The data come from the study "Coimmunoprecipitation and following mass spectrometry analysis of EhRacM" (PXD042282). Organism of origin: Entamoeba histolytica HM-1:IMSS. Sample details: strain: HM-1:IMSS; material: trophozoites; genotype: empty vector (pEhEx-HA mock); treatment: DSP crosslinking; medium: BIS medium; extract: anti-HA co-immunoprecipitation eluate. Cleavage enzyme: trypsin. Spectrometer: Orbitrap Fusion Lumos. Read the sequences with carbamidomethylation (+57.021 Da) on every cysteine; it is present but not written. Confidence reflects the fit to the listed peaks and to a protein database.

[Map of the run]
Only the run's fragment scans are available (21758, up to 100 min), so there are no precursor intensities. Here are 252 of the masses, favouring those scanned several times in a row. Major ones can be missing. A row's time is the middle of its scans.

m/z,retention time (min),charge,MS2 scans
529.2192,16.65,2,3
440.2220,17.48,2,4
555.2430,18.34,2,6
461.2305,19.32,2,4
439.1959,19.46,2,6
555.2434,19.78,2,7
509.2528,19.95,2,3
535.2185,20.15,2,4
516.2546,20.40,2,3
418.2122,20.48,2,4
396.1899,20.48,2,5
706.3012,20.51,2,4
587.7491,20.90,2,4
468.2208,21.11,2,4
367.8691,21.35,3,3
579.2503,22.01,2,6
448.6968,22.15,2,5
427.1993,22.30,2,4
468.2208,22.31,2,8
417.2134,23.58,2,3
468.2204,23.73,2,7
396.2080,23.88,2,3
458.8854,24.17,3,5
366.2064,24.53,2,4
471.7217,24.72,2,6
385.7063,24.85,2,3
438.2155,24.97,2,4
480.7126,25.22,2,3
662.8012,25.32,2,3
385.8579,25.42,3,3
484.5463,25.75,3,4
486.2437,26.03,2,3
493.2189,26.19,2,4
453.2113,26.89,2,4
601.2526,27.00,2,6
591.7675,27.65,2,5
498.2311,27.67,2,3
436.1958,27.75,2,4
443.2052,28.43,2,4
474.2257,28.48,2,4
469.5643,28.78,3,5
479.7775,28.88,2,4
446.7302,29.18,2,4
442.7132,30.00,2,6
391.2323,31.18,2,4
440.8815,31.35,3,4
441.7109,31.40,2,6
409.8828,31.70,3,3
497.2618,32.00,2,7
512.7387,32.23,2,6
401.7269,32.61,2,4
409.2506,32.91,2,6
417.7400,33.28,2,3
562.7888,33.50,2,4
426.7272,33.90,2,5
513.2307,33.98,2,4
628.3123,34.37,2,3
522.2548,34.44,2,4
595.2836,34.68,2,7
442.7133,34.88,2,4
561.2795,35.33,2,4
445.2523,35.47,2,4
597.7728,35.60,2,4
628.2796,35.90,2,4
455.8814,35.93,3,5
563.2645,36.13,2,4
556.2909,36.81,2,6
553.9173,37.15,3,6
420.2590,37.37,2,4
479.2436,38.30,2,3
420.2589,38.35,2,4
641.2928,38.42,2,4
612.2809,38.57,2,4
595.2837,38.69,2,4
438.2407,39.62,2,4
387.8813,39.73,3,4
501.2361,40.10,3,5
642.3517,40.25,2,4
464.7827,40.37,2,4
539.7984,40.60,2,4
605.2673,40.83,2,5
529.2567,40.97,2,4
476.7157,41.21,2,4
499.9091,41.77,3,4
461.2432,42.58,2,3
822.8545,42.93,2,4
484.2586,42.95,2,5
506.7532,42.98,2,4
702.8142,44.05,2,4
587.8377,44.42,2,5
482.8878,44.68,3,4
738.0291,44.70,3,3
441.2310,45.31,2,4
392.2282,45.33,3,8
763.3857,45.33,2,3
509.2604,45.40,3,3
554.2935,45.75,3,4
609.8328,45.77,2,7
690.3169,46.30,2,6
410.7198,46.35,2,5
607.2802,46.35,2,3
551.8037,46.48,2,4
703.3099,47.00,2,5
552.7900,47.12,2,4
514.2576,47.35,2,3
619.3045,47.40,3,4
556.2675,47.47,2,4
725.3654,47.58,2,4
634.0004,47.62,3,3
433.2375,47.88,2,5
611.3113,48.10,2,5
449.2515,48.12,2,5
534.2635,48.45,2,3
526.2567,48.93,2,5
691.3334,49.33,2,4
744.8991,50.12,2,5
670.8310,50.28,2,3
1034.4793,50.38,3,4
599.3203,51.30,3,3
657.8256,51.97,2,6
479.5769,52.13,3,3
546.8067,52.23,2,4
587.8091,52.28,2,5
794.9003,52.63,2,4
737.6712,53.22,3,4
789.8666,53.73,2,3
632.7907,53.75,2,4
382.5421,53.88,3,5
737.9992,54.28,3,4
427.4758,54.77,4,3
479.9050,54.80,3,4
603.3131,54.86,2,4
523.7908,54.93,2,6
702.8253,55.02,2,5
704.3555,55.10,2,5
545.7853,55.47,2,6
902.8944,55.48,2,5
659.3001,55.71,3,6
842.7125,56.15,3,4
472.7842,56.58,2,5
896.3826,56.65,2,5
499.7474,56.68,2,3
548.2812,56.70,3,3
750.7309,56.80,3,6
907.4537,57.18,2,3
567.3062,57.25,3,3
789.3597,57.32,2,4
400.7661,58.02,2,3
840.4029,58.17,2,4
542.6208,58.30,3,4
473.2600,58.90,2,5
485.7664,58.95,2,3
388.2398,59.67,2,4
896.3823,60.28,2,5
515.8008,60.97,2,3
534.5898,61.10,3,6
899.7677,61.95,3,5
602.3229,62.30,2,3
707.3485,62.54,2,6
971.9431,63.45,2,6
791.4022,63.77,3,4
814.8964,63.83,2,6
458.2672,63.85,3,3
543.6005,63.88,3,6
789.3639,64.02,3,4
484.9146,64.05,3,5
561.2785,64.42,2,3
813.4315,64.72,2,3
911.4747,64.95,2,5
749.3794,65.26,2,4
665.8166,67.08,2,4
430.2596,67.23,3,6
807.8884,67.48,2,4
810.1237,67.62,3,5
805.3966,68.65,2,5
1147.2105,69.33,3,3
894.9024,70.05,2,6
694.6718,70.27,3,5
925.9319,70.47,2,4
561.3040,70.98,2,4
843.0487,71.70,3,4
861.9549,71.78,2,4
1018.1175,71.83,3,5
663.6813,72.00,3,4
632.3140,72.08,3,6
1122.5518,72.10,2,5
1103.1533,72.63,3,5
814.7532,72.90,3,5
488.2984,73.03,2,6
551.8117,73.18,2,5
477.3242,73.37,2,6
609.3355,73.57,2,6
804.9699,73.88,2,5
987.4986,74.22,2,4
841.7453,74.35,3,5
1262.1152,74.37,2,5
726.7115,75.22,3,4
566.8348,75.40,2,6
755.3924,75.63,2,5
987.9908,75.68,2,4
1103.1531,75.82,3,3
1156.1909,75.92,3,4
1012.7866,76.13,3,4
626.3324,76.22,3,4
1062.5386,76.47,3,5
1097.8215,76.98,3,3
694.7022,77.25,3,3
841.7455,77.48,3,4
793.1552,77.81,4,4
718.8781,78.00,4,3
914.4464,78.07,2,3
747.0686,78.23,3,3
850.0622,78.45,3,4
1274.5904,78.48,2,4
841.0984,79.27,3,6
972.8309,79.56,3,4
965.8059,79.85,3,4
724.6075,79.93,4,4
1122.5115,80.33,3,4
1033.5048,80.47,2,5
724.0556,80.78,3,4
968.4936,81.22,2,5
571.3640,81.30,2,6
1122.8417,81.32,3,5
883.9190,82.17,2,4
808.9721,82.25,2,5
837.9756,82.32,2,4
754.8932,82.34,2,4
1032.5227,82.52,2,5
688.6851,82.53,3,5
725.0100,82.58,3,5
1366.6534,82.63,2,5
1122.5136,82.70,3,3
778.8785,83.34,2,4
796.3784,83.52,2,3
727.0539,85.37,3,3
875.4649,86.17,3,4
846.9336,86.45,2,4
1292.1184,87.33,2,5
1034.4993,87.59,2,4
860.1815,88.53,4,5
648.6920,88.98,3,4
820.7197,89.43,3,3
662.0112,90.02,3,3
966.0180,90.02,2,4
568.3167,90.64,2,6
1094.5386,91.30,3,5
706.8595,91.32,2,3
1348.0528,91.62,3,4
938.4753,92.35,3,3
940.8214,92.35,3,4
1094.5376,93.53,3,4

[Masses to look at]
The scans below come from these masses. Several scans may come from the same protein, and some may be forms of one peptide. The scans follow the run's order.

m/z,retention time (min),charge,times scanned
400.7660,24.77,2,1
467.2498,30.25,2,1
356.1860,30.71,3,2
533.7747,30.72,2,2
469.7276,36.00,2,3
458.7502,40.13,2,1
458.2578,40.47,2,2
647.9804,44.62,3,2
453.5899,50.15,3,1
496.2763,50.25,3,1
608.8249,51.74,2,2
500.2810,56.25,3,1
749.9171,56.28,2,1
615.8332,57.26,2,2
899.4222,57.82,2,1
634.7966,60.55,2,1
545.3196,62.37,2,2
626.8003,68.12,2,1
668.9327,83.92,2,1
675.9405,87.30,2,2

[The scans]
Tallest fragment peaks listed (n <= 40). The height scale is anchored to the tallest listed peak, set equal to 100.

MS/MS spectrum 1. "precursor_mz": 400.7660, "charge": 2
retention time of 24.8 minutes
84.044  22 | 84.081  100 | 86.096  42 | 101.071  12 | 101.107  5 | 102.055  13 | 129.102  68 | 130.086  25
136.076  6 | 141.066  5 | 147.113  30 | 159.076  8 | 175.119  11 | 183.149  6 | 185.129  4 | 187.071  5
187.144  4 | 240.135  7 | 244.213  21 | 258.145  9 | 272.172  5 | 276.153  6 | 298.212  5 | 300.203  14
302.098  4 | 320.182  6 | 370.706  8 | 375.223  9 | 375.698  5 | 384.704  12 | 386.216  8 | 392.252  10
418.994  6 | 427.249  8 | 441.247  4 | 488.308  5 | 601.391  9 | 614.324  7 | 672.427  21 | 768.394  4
What each peak is: immonium E-H2O (84.044), immonium K-NH3 (84.081), immonium L/I (86.096), a1 (101.107), immonium E (102.055), y1-H2O (129.102), y1-NH3 (130.086), y1 (147.113), y2-H2O (258.145), y2 (276.153), int. ALI (298.212), y3 (375.223), precursor-NH3(2+) (392.252), y4 (488.308), y5 (601.391), y6 (672.427)
Possible identities: {"KALIVEK": "99%"}
Protein: Large ribosomal subunit protein eL6 (RPL6, O15595)

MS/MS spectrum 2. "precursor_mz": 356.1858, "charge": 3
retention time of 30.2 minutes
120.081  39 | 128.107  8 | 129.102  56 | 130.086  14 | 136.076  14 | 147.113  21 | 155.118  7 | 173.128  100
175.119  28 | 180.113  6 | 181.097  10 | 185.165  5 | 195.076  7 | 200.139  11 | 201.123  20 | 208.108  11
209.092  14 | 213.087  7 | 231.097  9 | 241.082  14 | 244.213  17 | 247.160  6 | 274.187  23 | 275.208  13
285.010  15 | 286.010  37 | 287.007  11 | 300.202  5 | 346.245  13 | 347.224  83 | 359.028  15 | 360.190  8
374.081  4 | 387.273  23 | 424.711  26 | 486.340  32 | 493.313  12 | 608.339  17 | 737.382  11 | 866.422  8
What each peak is: immonium F (120.081), y1-H2O (129.102), y1-NH3 (130.086), y1 (147.113), a2 (173.128), b2 (201.123), y4(2+) (247.160), y2 (275.208), y3 (346.245), y6-H2O(2+) (360.190), y7-H2O(2+) (424.711), y4 (493.313), y5 (608.339), y6 (737.382), y7 (866.422)
Possible identities: {"TVEEDFAKK": "99%"}
Protein: Large ribosomal subunit protein eL6 (RPL6, O15595)

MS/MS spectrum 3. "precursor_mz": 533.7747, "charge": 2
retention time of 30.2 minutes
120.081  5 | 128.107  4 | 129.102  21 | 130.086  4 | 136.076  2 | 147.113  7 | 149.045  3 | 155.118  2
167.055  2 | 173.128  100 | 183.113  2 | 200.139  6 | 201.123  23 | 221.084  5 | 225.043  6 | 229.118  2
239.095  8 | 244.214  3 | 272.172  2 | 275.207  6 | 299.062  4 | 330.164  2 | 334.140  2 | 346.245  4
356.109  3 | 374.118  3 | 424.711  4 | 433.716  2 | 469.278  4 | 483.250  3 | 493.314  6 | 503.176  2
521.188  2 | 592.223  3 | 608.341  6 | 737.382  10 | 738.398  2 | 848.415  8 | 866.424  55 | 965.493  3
The same neutral mass as scan 2, at another charge and at about the same time. Recurring here: that scan's b2, y1, y2, y3, y4, y5, y6 and y7.
What each peak is: immonium F (120.081), y1-H2O (129.102), y1-NH3 (130.086), y1 (147.113), a2 (173.128), b2-H2O (183.113), int. AK (200.139), b2 (201.123), int. VE (229.118), y2 (275.207), b3 (330.164), int. DFA (334.140), y3 (346.245), int. EED-H2O (356.109), int. EED (374.118), y7-H2O(2+) (424.711), y7(2+) (433.716), y8(2+) (483.250), y4 (493.314), int. EEDF (521.188), y5 (608.341), y6 (737.382), y7-H2O (848.415), y7 (866.424), y8 (965.493)
Possible identities: {"TVEEDFAKK": "99%"}
Protein: Large ribosomal subunit protein eL6 (RPL6, O15595)

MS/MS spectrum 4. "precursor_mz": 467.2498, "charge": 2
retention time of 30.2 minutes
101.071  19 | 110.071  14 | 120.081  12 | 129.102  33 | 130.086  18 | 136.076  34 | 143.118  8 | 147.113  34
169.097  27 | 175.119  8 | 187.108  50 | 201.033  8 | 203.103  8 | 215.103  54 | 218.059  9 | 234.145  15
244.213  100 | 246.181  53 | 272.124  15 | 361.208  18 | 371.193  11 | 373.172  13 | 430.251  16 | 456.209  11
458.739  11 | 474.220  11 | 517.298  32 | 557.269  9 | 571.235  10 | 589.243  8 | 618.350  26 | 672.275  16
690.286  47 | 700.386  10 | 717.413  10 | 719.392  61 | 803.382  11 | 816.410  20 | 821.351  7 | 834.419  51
What each peak is: y1-H2O (129.102), y1-NH3 (130.086), y1 (147.113), a2 (187.108), int. TT (203.103), b2 (215.103), y2 (246.181), int. GVD (272.124), y3 (361.208), int. GVDV (371.193), int. TGVD (373.172), b5-H2O (456.209), precursor-NH3(2+) (458.739), b5 (474.220), y5 (517.298), y6 (618.350), y7 (719.392), y8-H2O (816.410), y8 (834.419)
Possible identities: {"VDTTGVDVK": "99%"}
Protein: Large ribosomal subunit protein eL6 (RPL6, O15595)

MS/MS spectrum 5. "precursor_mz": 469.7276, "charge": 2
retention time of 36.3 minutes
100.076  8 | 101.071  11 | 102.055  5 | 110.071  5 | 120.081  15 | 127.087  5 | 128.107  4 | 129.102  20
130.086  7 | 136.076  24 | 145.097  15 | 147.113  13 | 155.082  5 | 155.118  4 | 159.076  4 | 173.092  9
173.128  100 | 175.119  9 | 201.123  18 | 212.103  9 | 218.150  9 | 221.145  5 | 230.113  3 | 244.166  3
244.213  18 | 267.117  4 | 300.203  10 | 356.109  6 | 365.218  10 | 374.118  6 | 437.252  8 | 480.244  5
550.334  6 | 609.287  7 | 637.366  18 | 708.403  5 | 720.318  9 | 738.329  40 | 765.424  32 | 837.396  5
Compared with scan 3, the neutral mass is about 128.09 Da lighter. Shared peaks include scan 3's b2 and y1. Shifted by that mass: scan 3's y3 to 218.150 (y2 here), y4 to 365.218 (y3 here), y5 to 480.244 (y4 here), y6 to 609.287 (y5 here), y7 to 738.329 (y6 here).
What each peak is: immonium E (102.055), immonium F (120.081), y1-H2O (129.102), y1-NH3 (130.086), y1 (147.113), a2 (173.128), b2 (201.123), y2 (218.150), int. EED-H2O (356.109), y3 (365.218), int. EED (374.118), y4 (480.244), y5 (609.287), y6-H2O (720.318), y6 (738.329), y7 (837.396)
Possible identities: {"TVEEDFAK": "99%"}
Protein: Large ribosomal subunit protein eL6 (RPL6, O15595)
Another precursor seems to contribute: ATGASIVYR, 2+, precursor 469.26. Ions: b2 (173.092), y1 (175.119), b3 (230.113), y3 (437.252), y4 (550.334), y5 (637.366), y6 (708.403), y7 (765.424)

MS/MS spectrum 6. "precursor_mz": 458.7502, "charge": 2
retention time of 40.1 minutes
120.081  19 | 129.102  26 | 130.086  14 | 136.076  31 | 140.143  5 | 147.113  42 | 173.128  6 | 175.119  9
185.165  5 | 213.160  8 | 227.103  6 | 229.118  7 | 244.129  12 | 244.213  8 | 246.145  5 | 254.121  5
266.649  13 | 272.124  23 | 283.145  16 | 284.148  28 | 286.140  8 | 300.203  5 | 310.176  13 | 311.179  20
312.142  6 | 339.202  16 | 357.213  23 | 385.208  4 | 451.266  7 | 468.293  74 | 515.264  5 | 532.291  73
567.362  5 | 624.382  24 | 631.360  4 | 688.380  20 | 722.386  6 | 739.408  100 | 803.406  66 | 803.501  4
What each peak is: y1 (175.119), b2 (229.118), y4(2+) (266.649), int. N[Deamidated]GV (272.124), b3 (286.140), a4 (357.213), b4 (385.208), y4-CH4SO (468.293), y4-NH3 (515.264), y4 (532.291), y5-CH4SO (567.362), y6-CH4SO (624.382), y5 (631.360), y6 (688.380), y7-CH4SO (739.408), y7 (803.406)
Possible identities: {"IN[Deamidated]GVPLM[Oxidation]R": "99%"}
Protein: Large ribosomal subunit protein eL6 (RPL6, O15595)

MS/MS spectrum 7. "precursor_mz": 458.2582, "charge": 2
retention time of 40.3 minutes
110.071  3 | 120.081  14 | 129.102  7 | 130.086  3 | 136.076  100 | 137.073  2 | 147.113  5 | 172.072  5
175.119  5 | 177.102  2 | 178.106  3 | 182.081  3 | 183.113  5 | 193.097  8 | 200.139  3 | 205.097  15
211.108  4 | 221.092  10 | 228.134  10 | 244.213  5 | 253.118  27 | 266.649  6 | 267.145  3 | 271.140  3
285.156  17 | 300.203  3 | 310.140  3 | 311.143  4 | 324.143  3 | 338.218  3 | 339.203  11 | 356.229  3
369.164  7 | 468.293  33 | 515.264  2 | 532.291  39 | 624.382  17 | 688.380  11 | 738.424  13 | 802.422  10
Compared with scan 6, the neutral mass is about 0.98 Da lighter. The peaks in common include scan 6's y1, y4, y4(2+) and y6. Shifted by that mass: scan 6's b2 to 228.134, b3 to 285.156, y7 to 802.422.
What each peak is: y1 (175.119), a2 (200.139), b2-NH3 (211.108), b2 (228.134), y4(2+) (266.649), b3-H2O (267.145), int. NGV (271.140), b3 (285.156), y4-CH4SO (468.293), y4-NH3 (515.264), y4 (532.291), y6-CH4SO (624.382), y6 (688.380), y7-CH4SO (738.424), y7 (802.422)
Possible identities: {"INGVPLM[Oxidation]R": "99%"}
Protein: Large ribosomal subunit protein eL6 (RPL6, O15595)

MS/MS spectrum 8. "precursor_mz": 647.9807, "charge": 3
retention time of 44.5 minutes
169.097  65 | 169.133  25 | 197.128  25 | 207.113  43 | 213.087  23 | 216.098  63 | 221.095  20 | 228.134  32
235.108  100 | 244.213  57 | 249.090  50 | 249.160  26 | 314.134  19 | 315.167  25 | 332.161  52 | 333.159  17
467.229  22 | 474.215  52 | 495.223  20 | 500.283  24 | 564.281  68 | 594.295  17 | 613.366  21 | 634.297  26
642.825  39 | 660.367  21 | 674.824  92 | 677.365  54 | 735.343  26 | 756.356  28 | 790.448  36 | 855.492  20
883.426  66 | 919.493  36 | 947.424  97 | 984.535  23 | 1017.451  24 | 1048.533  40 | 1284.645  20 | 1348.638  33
What each peak is: a2 (169.133), b2 (197.128), b5 (594.295), y11-CH4SO(2+) (642.825), y5 (660.367), y11(2+) (674.824), y12(2+) (756.356), y11-CH4SO (1284.645), y11 (1348.638)
Possible identities: {"VPAYYPTDDM[Oxidation]IQEQKK": "90%"}
Protein: Large ribosomal subunit protein eL6 (RPL6, O15595)
Another precursor seems to contribute: M[Oxidation]TEELLGNM[Oxidation]VK, 2+, precursor 648.81. Ions: b2 (249.090), y5 (564.281), y6 (677.365), y7 (790.448), y8 (919.493), y9 (1048.533)

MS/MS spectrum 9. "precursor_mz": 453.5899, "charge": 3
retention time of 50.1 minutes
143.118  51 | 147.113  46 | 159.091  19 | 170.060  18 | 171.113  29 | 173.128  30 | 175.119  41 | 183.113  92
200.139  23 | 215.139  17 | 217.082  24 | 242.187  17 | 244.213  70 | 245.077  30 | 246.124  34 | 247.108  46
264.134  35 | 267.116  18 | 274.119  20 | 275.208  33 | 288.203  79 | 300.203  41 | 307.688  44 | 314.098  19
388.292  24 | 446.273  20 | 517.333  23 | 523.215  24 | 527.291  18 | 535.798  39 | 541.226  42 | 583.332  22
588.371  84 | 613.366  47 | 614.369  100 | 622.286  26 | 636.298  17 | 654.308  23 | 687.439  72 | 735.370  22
What each peak is: y1 (147.113), a2 (200.139), y2 (275.208), y3 (388.292), y4 (517.333), b5-H2O (541.226), y5 (588.371), b6-H2O (654.308), y6 (687.439)
Possible identities: {"QVDESIVAEIKK": "99%"}
Protein: Large ribosomal subunit protein eL6 (RPL6, O15595)

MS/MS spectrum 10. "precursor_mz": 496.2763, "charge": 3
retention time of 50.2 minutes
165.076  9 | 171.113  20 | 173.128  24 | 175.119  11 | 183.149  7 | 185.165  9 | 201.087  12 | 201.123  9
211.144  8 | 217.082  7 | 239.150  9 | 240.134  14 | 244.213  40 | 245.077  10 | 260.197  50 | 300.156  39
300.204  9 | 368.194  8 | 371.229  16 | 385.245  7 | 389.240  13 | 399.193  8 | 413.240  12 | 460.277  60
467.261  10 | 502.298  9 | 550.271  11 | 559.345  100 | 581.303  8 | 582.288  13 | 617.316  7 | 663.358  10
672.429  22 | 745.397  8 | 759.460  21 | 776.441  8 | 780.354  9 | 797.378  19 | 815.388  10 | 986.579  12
What each peak is: int. VA (171.113), int. SI-CO (173.128), int. AE (201.087), int. SI (201.123), int. ES (217.082), b2-H2O (239.150), b2-NH3 (240.134), int. DE (245.077), y2 (260.197), int. VAE (300.156), b3-NH3 (368.194), y3-H2O (371.229), y3 (389.240), b7-H2O(2+) (399.193), int. IVAE (413.240), y4 (460.277), b4-NH3 (467.261), y5 (559.345), b5-H2O (581.303), b5-NH3 (582.288), y6 (672.429), y7 (759.460), b7-H2O (797.378), b7 (815.388)
Possible identities: {"QKQVDESIVAEIK": "99%"}
Protein: Large ribosomal subunit protein eL6 (RPL6, O15595)

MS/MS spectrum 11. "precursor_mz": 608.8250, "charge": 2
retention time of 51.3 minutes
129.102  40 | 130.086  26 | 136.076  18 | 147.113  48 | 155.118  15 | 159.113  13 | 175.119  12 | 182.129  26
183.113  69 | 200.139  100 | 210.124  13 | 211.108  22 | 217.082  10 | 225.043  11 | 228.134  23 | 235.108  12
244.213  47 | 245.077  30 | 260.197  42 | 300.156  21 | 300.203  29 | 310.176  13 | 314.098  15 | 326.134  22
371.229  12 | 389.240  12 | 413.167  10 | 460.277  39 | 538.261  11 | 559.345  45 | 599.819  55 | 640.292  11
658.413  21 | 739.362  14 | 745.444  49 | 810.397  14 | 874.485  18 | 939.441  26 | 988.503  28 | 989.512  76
What each peak is: y1-H2O (129.102), y1-NH3 (130.086), y1 (147.113), a2 (200.139), b2-H2O (210.124), b2-NH3 (211.108), int. ES (217.082), b2 (228.134), int. DE (245.077), y2 (260.197), int. VAE (300.156), b3-NH3 (326.134), y3-H2O (371.229), y3 (389.240), y4 (460.277), y5 (559.345), precursor-H2O(2+) (599.819), b6-H2O (640.292), y6 (658.413), b7-H2O (739.362), y7 (745.444), b8-H2O (810.397), y8 (874.485), b9-H2O (939.441), y9 (989.512)
Possible identities: {"QVDESVVAEIK": "99%"}
Protein: a variant or close relative of Large ribosomal subunit protein eL6 (RPL6, O15595)

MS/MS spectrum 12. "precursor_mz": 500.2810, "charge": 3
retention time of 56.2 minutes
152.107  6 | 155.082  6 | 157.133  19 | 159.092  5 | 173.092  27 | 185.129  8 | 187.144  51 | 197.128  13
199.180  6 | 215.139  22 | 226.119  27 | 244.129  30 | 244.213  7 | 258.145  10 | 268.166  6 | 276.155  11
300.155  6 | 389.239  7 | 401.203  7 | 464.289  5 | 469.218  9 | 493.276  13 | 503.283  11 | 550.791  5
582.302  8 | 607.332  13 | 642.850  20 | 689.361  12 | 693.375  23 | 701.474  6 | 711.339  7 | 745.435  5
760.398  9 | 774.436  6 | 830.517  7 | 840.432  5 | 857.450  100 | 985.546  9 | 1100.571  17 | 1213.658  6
What each peak is: int. TA-H2O (155.082), int. AL-CO (157.133), immonium W (159.092), int. TA (173.092), int. AL (185.129), a2 (187.144), b2-H2O (197.128), b2 (215.139), int. DK (244.129), y2-H2O (258.145), b3-H2O (268.166), y2 (276.155), int. ALD (300.155), y3 (389.239), int. TALD (401.203), int. PAWN (469.218), y8(2+) (493.276), y4 (503.283), y9(2+) (550.791), int. PAWNL (582.302), y10(2+) (607.332), y11(2+) (642.850), y5 (689.361), y12(2+) (693.375), y6 (760.398), y7-NH3 (840.432), y7 (857.450), y8 (985.546), y9 (1100.571), y10 (1213.658)
Possible identities: {"ITALDKPAWNLEK": "99%"}
Protein: Large ribosomal subunit protein eL6 (RPL6, O15595)

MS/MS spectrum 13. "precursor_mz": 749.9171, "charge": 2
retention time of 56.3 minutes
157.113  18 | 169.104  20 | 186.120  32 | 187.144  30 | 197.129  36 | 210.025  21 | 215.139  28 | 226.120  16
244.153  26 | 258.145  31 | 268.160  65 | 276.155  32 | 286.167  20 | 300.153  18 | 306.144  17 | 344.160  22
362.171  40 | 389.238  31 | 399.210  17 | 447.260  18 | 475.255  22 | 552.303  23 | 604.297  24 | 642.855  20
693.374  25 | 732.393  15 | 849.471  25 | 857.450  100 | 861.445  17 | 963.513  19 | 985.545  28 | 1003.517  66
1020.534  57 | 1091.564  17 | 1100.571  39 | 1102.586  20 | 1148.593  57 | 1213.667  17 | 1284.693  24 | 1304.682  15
Same neutral mass as scan 12, in a different charge state and at about the same time. Shared peaks include that scan's y2, y3, y7, y8, y9, y10, y11(2+) and y12(2+).
What each peak is: a2 (187.144), b2-H2O (197.129), b2 (215.139), y2-H2O (258.145), y2 (276.155), int. ALD (300.153), y3 (389.238), y11(2+) (642.855), y12(2+) (693.374), y7 (857.450), y8 (985.545), y9 (1100.571), y10 (1213.667), y11 (1284.693)
Possible identities: {"ITALDKPAWNLEK": "99%"}
Protein: Large ribosomal subunit protein eL6 (RPL6, O15595)
Another precursor seems to contribute: AAYSSGKPALGVGAGNVPTYIEK, 3+, precursor 750.73. Ions: b3 (306.144), y4 (552.303), y7 (849.471), y8 (963.513), b11 (1003.517), y9 (1020.534), b12 (1102.586), y11 (1148.593), y13 (1304.682)

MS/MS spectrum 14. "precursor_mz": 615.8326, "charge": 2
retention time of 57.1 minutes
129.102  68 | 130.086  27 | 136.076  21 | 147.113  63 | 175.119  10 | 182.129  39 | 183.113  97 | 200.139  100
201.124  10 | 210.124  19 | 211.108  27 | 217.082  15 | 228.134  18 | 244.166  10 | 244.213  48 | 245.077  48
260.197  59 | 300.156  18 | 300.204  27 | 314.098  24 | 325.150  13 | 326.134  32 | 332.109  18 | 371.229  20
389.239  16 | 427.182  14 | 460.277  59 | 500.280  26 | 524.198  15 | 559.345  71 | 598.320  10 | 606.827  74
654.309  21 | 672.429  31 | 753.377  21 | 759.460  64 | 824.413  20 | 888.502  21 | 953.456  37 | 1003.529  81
Compared with scan 9, this peptide measures about 128.10 Da lighter. Shared peaks include that scan's y1. Shifted by that mass: that scan's y3 to 260.197 (y2 here), y4 to 389.239 (y3 here), y5 to 460.277 (y4 here), y6 to 559.345 (y5 here).
What each peak is: y1-H2O (129.102), y1-NH3 (130.086), y1 (147.113), int. SI-H2O (183.113), a2 (200.139), int. SI (201.124), b2-H2O (210.124), b2-NH3 (211.108), int. ES (217.082), b2 (228.134), int. DE (245.077), y2 (260.197), int. VAE (300.156), int. DES-H2O (314.098), b3-H2O (325.150), b3-NH3 (326.134), int. DES (332.109), y3-H2O (371.229), y3 (389.239), y4 (460.277), y5 (559.345), precursor-H2O(2+) (606.827), b6-H2O (654.309), y6 (672.429), b7-H2O (753.377), y7 (759.460), b8-H2O (824.413), y8 (888.502), b9-H2O (953.456), y9 (1003.529)
Possible identities: {"QVDESIVAEIK": "99%"}
Protein: Large ribosomal subunit protein eL6 (RPL6, O15595)

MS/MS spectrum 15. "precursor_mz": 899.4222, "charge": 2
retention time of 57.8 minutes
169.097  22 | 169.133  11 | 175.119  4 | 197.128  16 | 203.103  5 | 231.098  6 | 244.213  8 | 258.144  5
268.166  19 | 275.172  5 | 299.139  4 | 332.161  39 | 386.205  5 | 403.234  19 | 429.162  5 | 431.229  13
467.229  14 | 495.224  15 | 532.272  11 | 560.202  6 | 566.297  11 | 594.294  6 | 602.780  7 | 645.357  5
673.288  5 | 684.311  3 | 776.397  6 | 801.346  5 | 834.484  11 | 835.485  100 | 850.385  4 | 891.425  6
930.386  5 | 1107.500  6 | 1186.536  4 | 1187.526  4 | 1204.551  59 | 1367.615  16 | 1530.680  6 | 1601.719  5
Compared with scan 8, this peptide measures about 144.09 Da lighter. Recurring here: that scan's b2 and b5. Shifted by that mass, divided by the ion's charge: scan 8's y11 to 1204.551 (y10 here), y11(2+) to 602.780 (y10(2+) here), y12(2+) to 684.311 (y11(2+) here).
What each peak is: int. PA (169.097), a2 (169.133), b2 (197.128), y2-NH3 (258.144), b3 (268.166), y2 (275.172), int. PAY (332.161), y3-H2O (386.205), a4 (403.234), int. PTDD (429.162), b4 (431.229), int. PAYY (495.224), y4 (532.272), int. PTDDM (560.202), a5 (566.297), b5 (594.294), y10(2+) (602.780), y5 (645.357), int. PTDDMI (673.288), y11(2+) (684.311), y6 (776.397), y7 (891.425), y9 (1107.500), y10-H2O (1186.536), y10-NH3 (1187.526), y10 (1204.551), y11 (1367.615), y12 (1530.680), y13 (1601.719)
Possible identities: {"VPAYYPTDDMIQEQK": "98%"}
Protein: Large ribosomal subunit protein eL6 (RPL6, O15595)

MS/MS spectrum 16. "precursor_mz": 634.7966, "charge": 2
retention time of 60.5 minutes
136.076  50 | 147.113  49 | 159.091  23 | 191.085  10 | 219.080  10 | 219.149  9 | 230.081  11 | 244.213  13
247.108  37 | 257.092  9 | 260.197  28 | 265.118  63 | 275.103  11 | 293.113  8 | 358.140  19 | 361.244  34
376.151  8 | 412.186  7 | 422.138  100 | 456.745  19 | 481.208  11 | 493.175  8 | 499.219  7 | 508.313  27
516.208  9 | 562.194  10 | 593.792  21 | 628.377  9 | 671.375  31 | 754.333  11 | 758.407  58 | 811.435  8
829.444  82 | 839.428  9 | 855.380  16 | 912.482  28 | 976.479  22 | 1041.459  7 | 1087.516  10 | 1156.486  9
What each peak is: immonium Y (136.076), y1 (147.113), int. M[Oxidation]A-CO (191.085), int. M[Oxidation]A (219.080), y2 (260.197), a2 (265.118), b2-H2O (275.103), b2 (293.113), y3 (361.244), b3-CH4SO (376.151), int. YFT (412.186), b3-H2O (422.138), b4-H2O (493.175), int. SYFT (499.219), y4 (508.313), y5 (671.375), y6 (758.407), y7-H2O (811.435), y7 (829.444), y8-CH4SO (912.482), y8 (976.479)
Possible identities: {"EYM[Oxidation]ASYFTLK": "99%"}
Protein: Large ribosomal subunit protein eL6 (RPL6, O15595)

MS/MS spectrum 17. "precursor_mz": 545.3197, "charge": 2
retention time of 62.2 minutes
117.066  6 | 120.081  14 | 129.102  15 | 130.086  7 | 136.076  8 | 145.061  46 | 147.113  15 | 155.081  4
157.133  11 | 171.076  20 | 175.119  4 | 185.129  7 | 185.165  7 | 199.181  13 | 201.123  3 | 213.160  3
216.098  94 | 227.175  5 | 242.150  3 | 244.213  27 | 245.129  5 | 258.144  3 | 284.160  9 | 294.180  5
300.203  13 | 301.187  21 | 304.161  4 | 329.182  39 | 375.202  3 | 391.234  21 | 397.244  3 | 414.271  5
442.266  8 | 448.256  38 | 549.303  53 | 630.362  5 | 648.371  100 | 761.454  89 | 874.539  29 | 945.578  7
What each peak is: a2 (117.066), immonium F (120.081), y1-H2O (129.102), y1-NH3 (130.086), b2 (145.061), y1 (147.113), int. GP (155.081), int. AL-CO (157.133), int. AL (185.129), int. IV-CO (185.165), int. LI-CO (199.181), int. VT (201.123), int. IV (213.160), b3 (216.098), int. LI (227.175), int. GAL (242.150), int. PF (245.129), int. VTG (258.144), y2 (294.180), a4 (301.187), b4 (329.182), y3 (391.234), a5 (414.271), b5 (442.266), y4 (448.256), y5 (549.303), y6-H2O (630.362), y6 (648.371), y7 (761.454), y8 (874.539), y9 (945.578)
Possible identities: {"SGALIVTGPFK": "99%"}
Protein: Large ribosomal subunit protein eL6 (RPL6, O15595)

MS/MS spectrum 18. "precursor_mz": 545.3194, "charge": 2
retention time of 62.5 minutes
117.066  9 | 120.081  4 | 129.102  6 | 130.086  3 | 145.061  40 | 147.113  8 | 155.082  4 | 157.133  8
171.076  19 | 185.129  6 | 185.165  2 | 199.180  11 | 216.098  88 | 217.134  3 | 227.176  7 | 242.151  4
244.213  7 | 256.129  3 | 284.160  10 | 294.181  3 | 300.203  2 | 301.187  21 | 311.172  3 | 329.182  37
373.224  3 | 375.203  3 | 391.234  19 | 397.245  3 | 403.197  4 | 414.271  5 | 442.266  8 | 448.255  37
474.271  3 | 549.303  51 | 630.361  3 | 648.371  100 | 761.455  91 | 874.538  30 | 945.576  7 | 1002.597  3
Same precursor as scan 17 and at about the same time. The peaks in common include scan 17's y2, y3, y4, y5, y6, y7, y8 and y9.
What each peak is: a2 (117.066), immonium F (120.081), y1-H2O (129.102), y1-NH3 (130.086), b2 (145.061), y1 (147.113), int. GP (155.082), int. AL-CO (157.133), int. AL (185.129), int. LI-CO (199.180), b3 (216.098), int. LI (227.176), int. GAL (242.151), int. TGP (256.129), y2 (294.181), a4 (301.187), b4-H2O (311.172), b4 (329.182), y3-H2O (373.224), y3 (391.234), int. TGPF (403.197), a5 (414.271), b5 (442.266), y4 (448.255), y5 (549.303), y6-H2O (630.361), y6 (648.371), y7 (761.455), y8 (874.538), y9 (945.576), y10 (1002.597)
Possible identities: {"SGALIVTGPFK": "99%"}
Protein: Large ribosomal subunit protein eL6 (RPL6, O15595)

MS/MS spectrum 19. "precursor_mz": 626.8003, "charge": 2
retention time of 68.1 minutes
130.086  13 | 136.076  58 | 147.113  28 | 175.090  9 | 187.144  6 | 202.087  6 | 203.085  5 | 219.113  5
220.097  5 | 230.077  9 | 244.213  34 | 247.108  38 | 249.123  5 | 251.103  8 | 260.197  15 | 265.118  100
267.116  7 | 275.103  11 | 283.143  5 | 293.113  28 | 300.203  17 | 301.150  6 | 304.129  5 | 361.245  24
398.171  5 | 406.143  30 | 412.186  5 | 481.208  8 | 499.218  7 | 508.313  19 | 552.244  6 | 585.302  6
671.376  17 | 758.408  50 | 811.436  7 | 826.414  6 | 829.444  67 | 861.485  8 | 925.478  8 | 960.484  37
Compared with scan 16, this peptide measures about 15.99 Da lighter. Recurring here: scan 16's b2, y1, y2, y3, y4, y5, y6 and y7. Shifted by that mass: scan 16's y8 to 960.484.
What each peak is: y1-NH3 (130.086), immonium Y (136.076), y1 (147.113), int. MA-CO (175.090), int. MA (203.085), int. FT (249.123), int. SY (251.103), y2 (260.197), a2 (265.118), b2-H2O (275.103), b2 (293.113), y3 (361.245), int. SYF (398.171), b3-H2O (406.143), int. YFT (412.186), int. SYFT (499.218), y4 (508.313), y5 (671.376), y6 (758.408), y7-H2O (811.436), y7 (829.444), y8 (960.484)
Possible identities: {"EYMASYFTLK": "99%"}
Protein: Large ribosomal subunit protein eL6 (RPL6, O15595)

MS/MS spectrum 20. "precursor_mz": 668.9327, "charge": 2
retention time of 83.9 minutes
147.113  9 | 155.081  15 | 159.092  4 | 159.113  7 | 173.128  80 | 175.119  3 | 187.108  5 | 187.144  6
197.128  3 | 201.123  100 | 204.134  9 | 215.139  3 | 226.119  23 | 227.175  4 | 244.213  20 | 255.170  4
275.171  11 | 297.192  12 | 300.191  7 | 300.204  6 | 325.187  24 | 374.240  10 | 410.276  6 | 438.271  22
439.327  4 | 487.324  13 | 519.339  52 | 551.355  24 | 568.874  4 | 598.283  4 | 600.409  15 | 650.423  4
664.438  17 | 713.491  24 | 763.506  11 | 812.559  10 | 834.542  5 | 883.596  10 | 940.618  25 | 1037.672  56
What each peak is: y1 (147.113), int. PG (155.081), a2 (173.128), y2-NH3 (187.108), int. VP (197.128), b2 (201.123), y2 (204.134), int. PGA (226.119), int. LI (227.175), y3 (275.171), b3 (300.191), int. VPGA (325.187), y4 (374.240), int. PGAVL (438.271), int. VLII (439.327), y5 (487.324), y11(2+) (519.339), int. PGAVLI (551.355), y12(2+) (568.874), y6 (600.409), y7 (713.491), y8 (812.559), y9 (883.596), y10 (940.618), y11 (1037.672)
Possible identities: {"SIVPGAVLIIVAGK": "99%"}
Protein: a variant or close relative of Large ribosomal subunit protein eL6 (RPL6, O15595)

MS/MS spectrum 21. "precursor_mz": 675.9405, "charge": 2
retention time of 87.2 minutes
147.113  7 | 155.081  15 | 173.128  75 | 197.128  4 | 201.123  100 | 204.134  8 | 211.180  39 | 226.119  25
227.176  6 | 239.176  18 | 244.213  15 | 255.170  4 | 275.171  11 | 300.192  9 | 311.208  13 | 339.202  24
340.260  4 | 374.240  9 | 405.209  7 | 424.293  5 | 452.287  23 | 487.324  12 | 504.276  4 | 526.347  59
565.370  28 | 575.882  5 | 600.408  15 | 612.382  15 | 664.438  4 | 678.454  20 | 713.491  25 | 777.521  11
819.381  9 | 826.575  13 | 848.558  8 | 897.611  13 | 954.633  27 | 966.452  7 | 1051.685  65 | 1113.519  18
What each peak is: y1 (147.113), int. PG (155.081), a2 (173.128), int. VP (197.128), b2 (201.123), y2 (204.134), int. PGA (226.119), int. IL (227.176), y3 (275.171), b3 (300.192), int. PGAI (339.202), int. ILI (340.260), y4 (374.240), int. PGAIL (452.287), y5 (487.324), y11(2+) (526.347), int. PGAILI (565.370), y12(2+) (575.882), y6 (600.408), y7 (713.491), y8 (826.575), y9 (897.611), y10 (954.633), y11 (1051.685)
Possible identities: {"SIVPGAILIIVAGK": "99%"}
Protein: Large ribosomal subunit protein eL6 (RPL6, O15595)

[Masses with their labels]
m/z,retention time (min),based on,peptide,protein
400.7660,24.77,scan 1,KALIVEK,RPL6
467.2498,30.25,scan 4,VDTTGVDVK,RPL6
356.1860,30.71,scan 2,TVEEDFAKK,RPL6
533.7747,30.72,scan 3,TVEEDFAKK,RPL6
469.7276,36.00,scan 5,TVEEDFAK,RPL6
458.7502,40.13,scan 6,IN[Deamidated]GVPLM[Oxidation]R,RPL6
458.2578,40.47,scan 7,INGVPLM[Oxidation]R,RPL6
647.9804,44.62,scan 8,VPAYYPTDDM[Oxidation]IQEQKK,RPL6
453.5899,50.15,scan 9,QVDESIVAEIKK,RPL6
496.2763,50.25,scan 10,QKQVDESIVAEIK,RPL6
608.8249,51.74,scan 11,QVDESVVAEIK,a variant or close relative of RPL6
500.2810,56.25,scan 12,ITALDKPAWNLEK,RPL6
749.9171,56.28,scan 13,ITALDKPAWNLEK,RPL6
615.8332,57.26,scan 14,QVDESIVAEIK,RPL6
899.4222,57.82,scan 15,VPAYYPTDDMIQEQK,RPL6
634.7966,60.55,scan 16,EYM[Oxidation]ASYFTLK,RPL6
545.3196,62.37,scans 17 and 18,SGALIVTGPFK,RPL6
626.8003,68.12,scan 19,EYMASYFTLK,RPL6
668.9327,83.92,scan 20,SIVPGAVLIIVAGK,a variant or close relative of RPL6
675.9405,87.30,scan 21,SIVPGAILIIVAGK,RPL6

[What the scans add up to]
- Scans 1, 2, 3, 4, 5, 6, 7, 8, 9, 10, 11, 12, 13, 14, 15, 16, 17, 18, 19, 20 and 21: 16 peptides of Large ribosomal subunit protein eL6 (RPL6, O15595) or of its close relatives.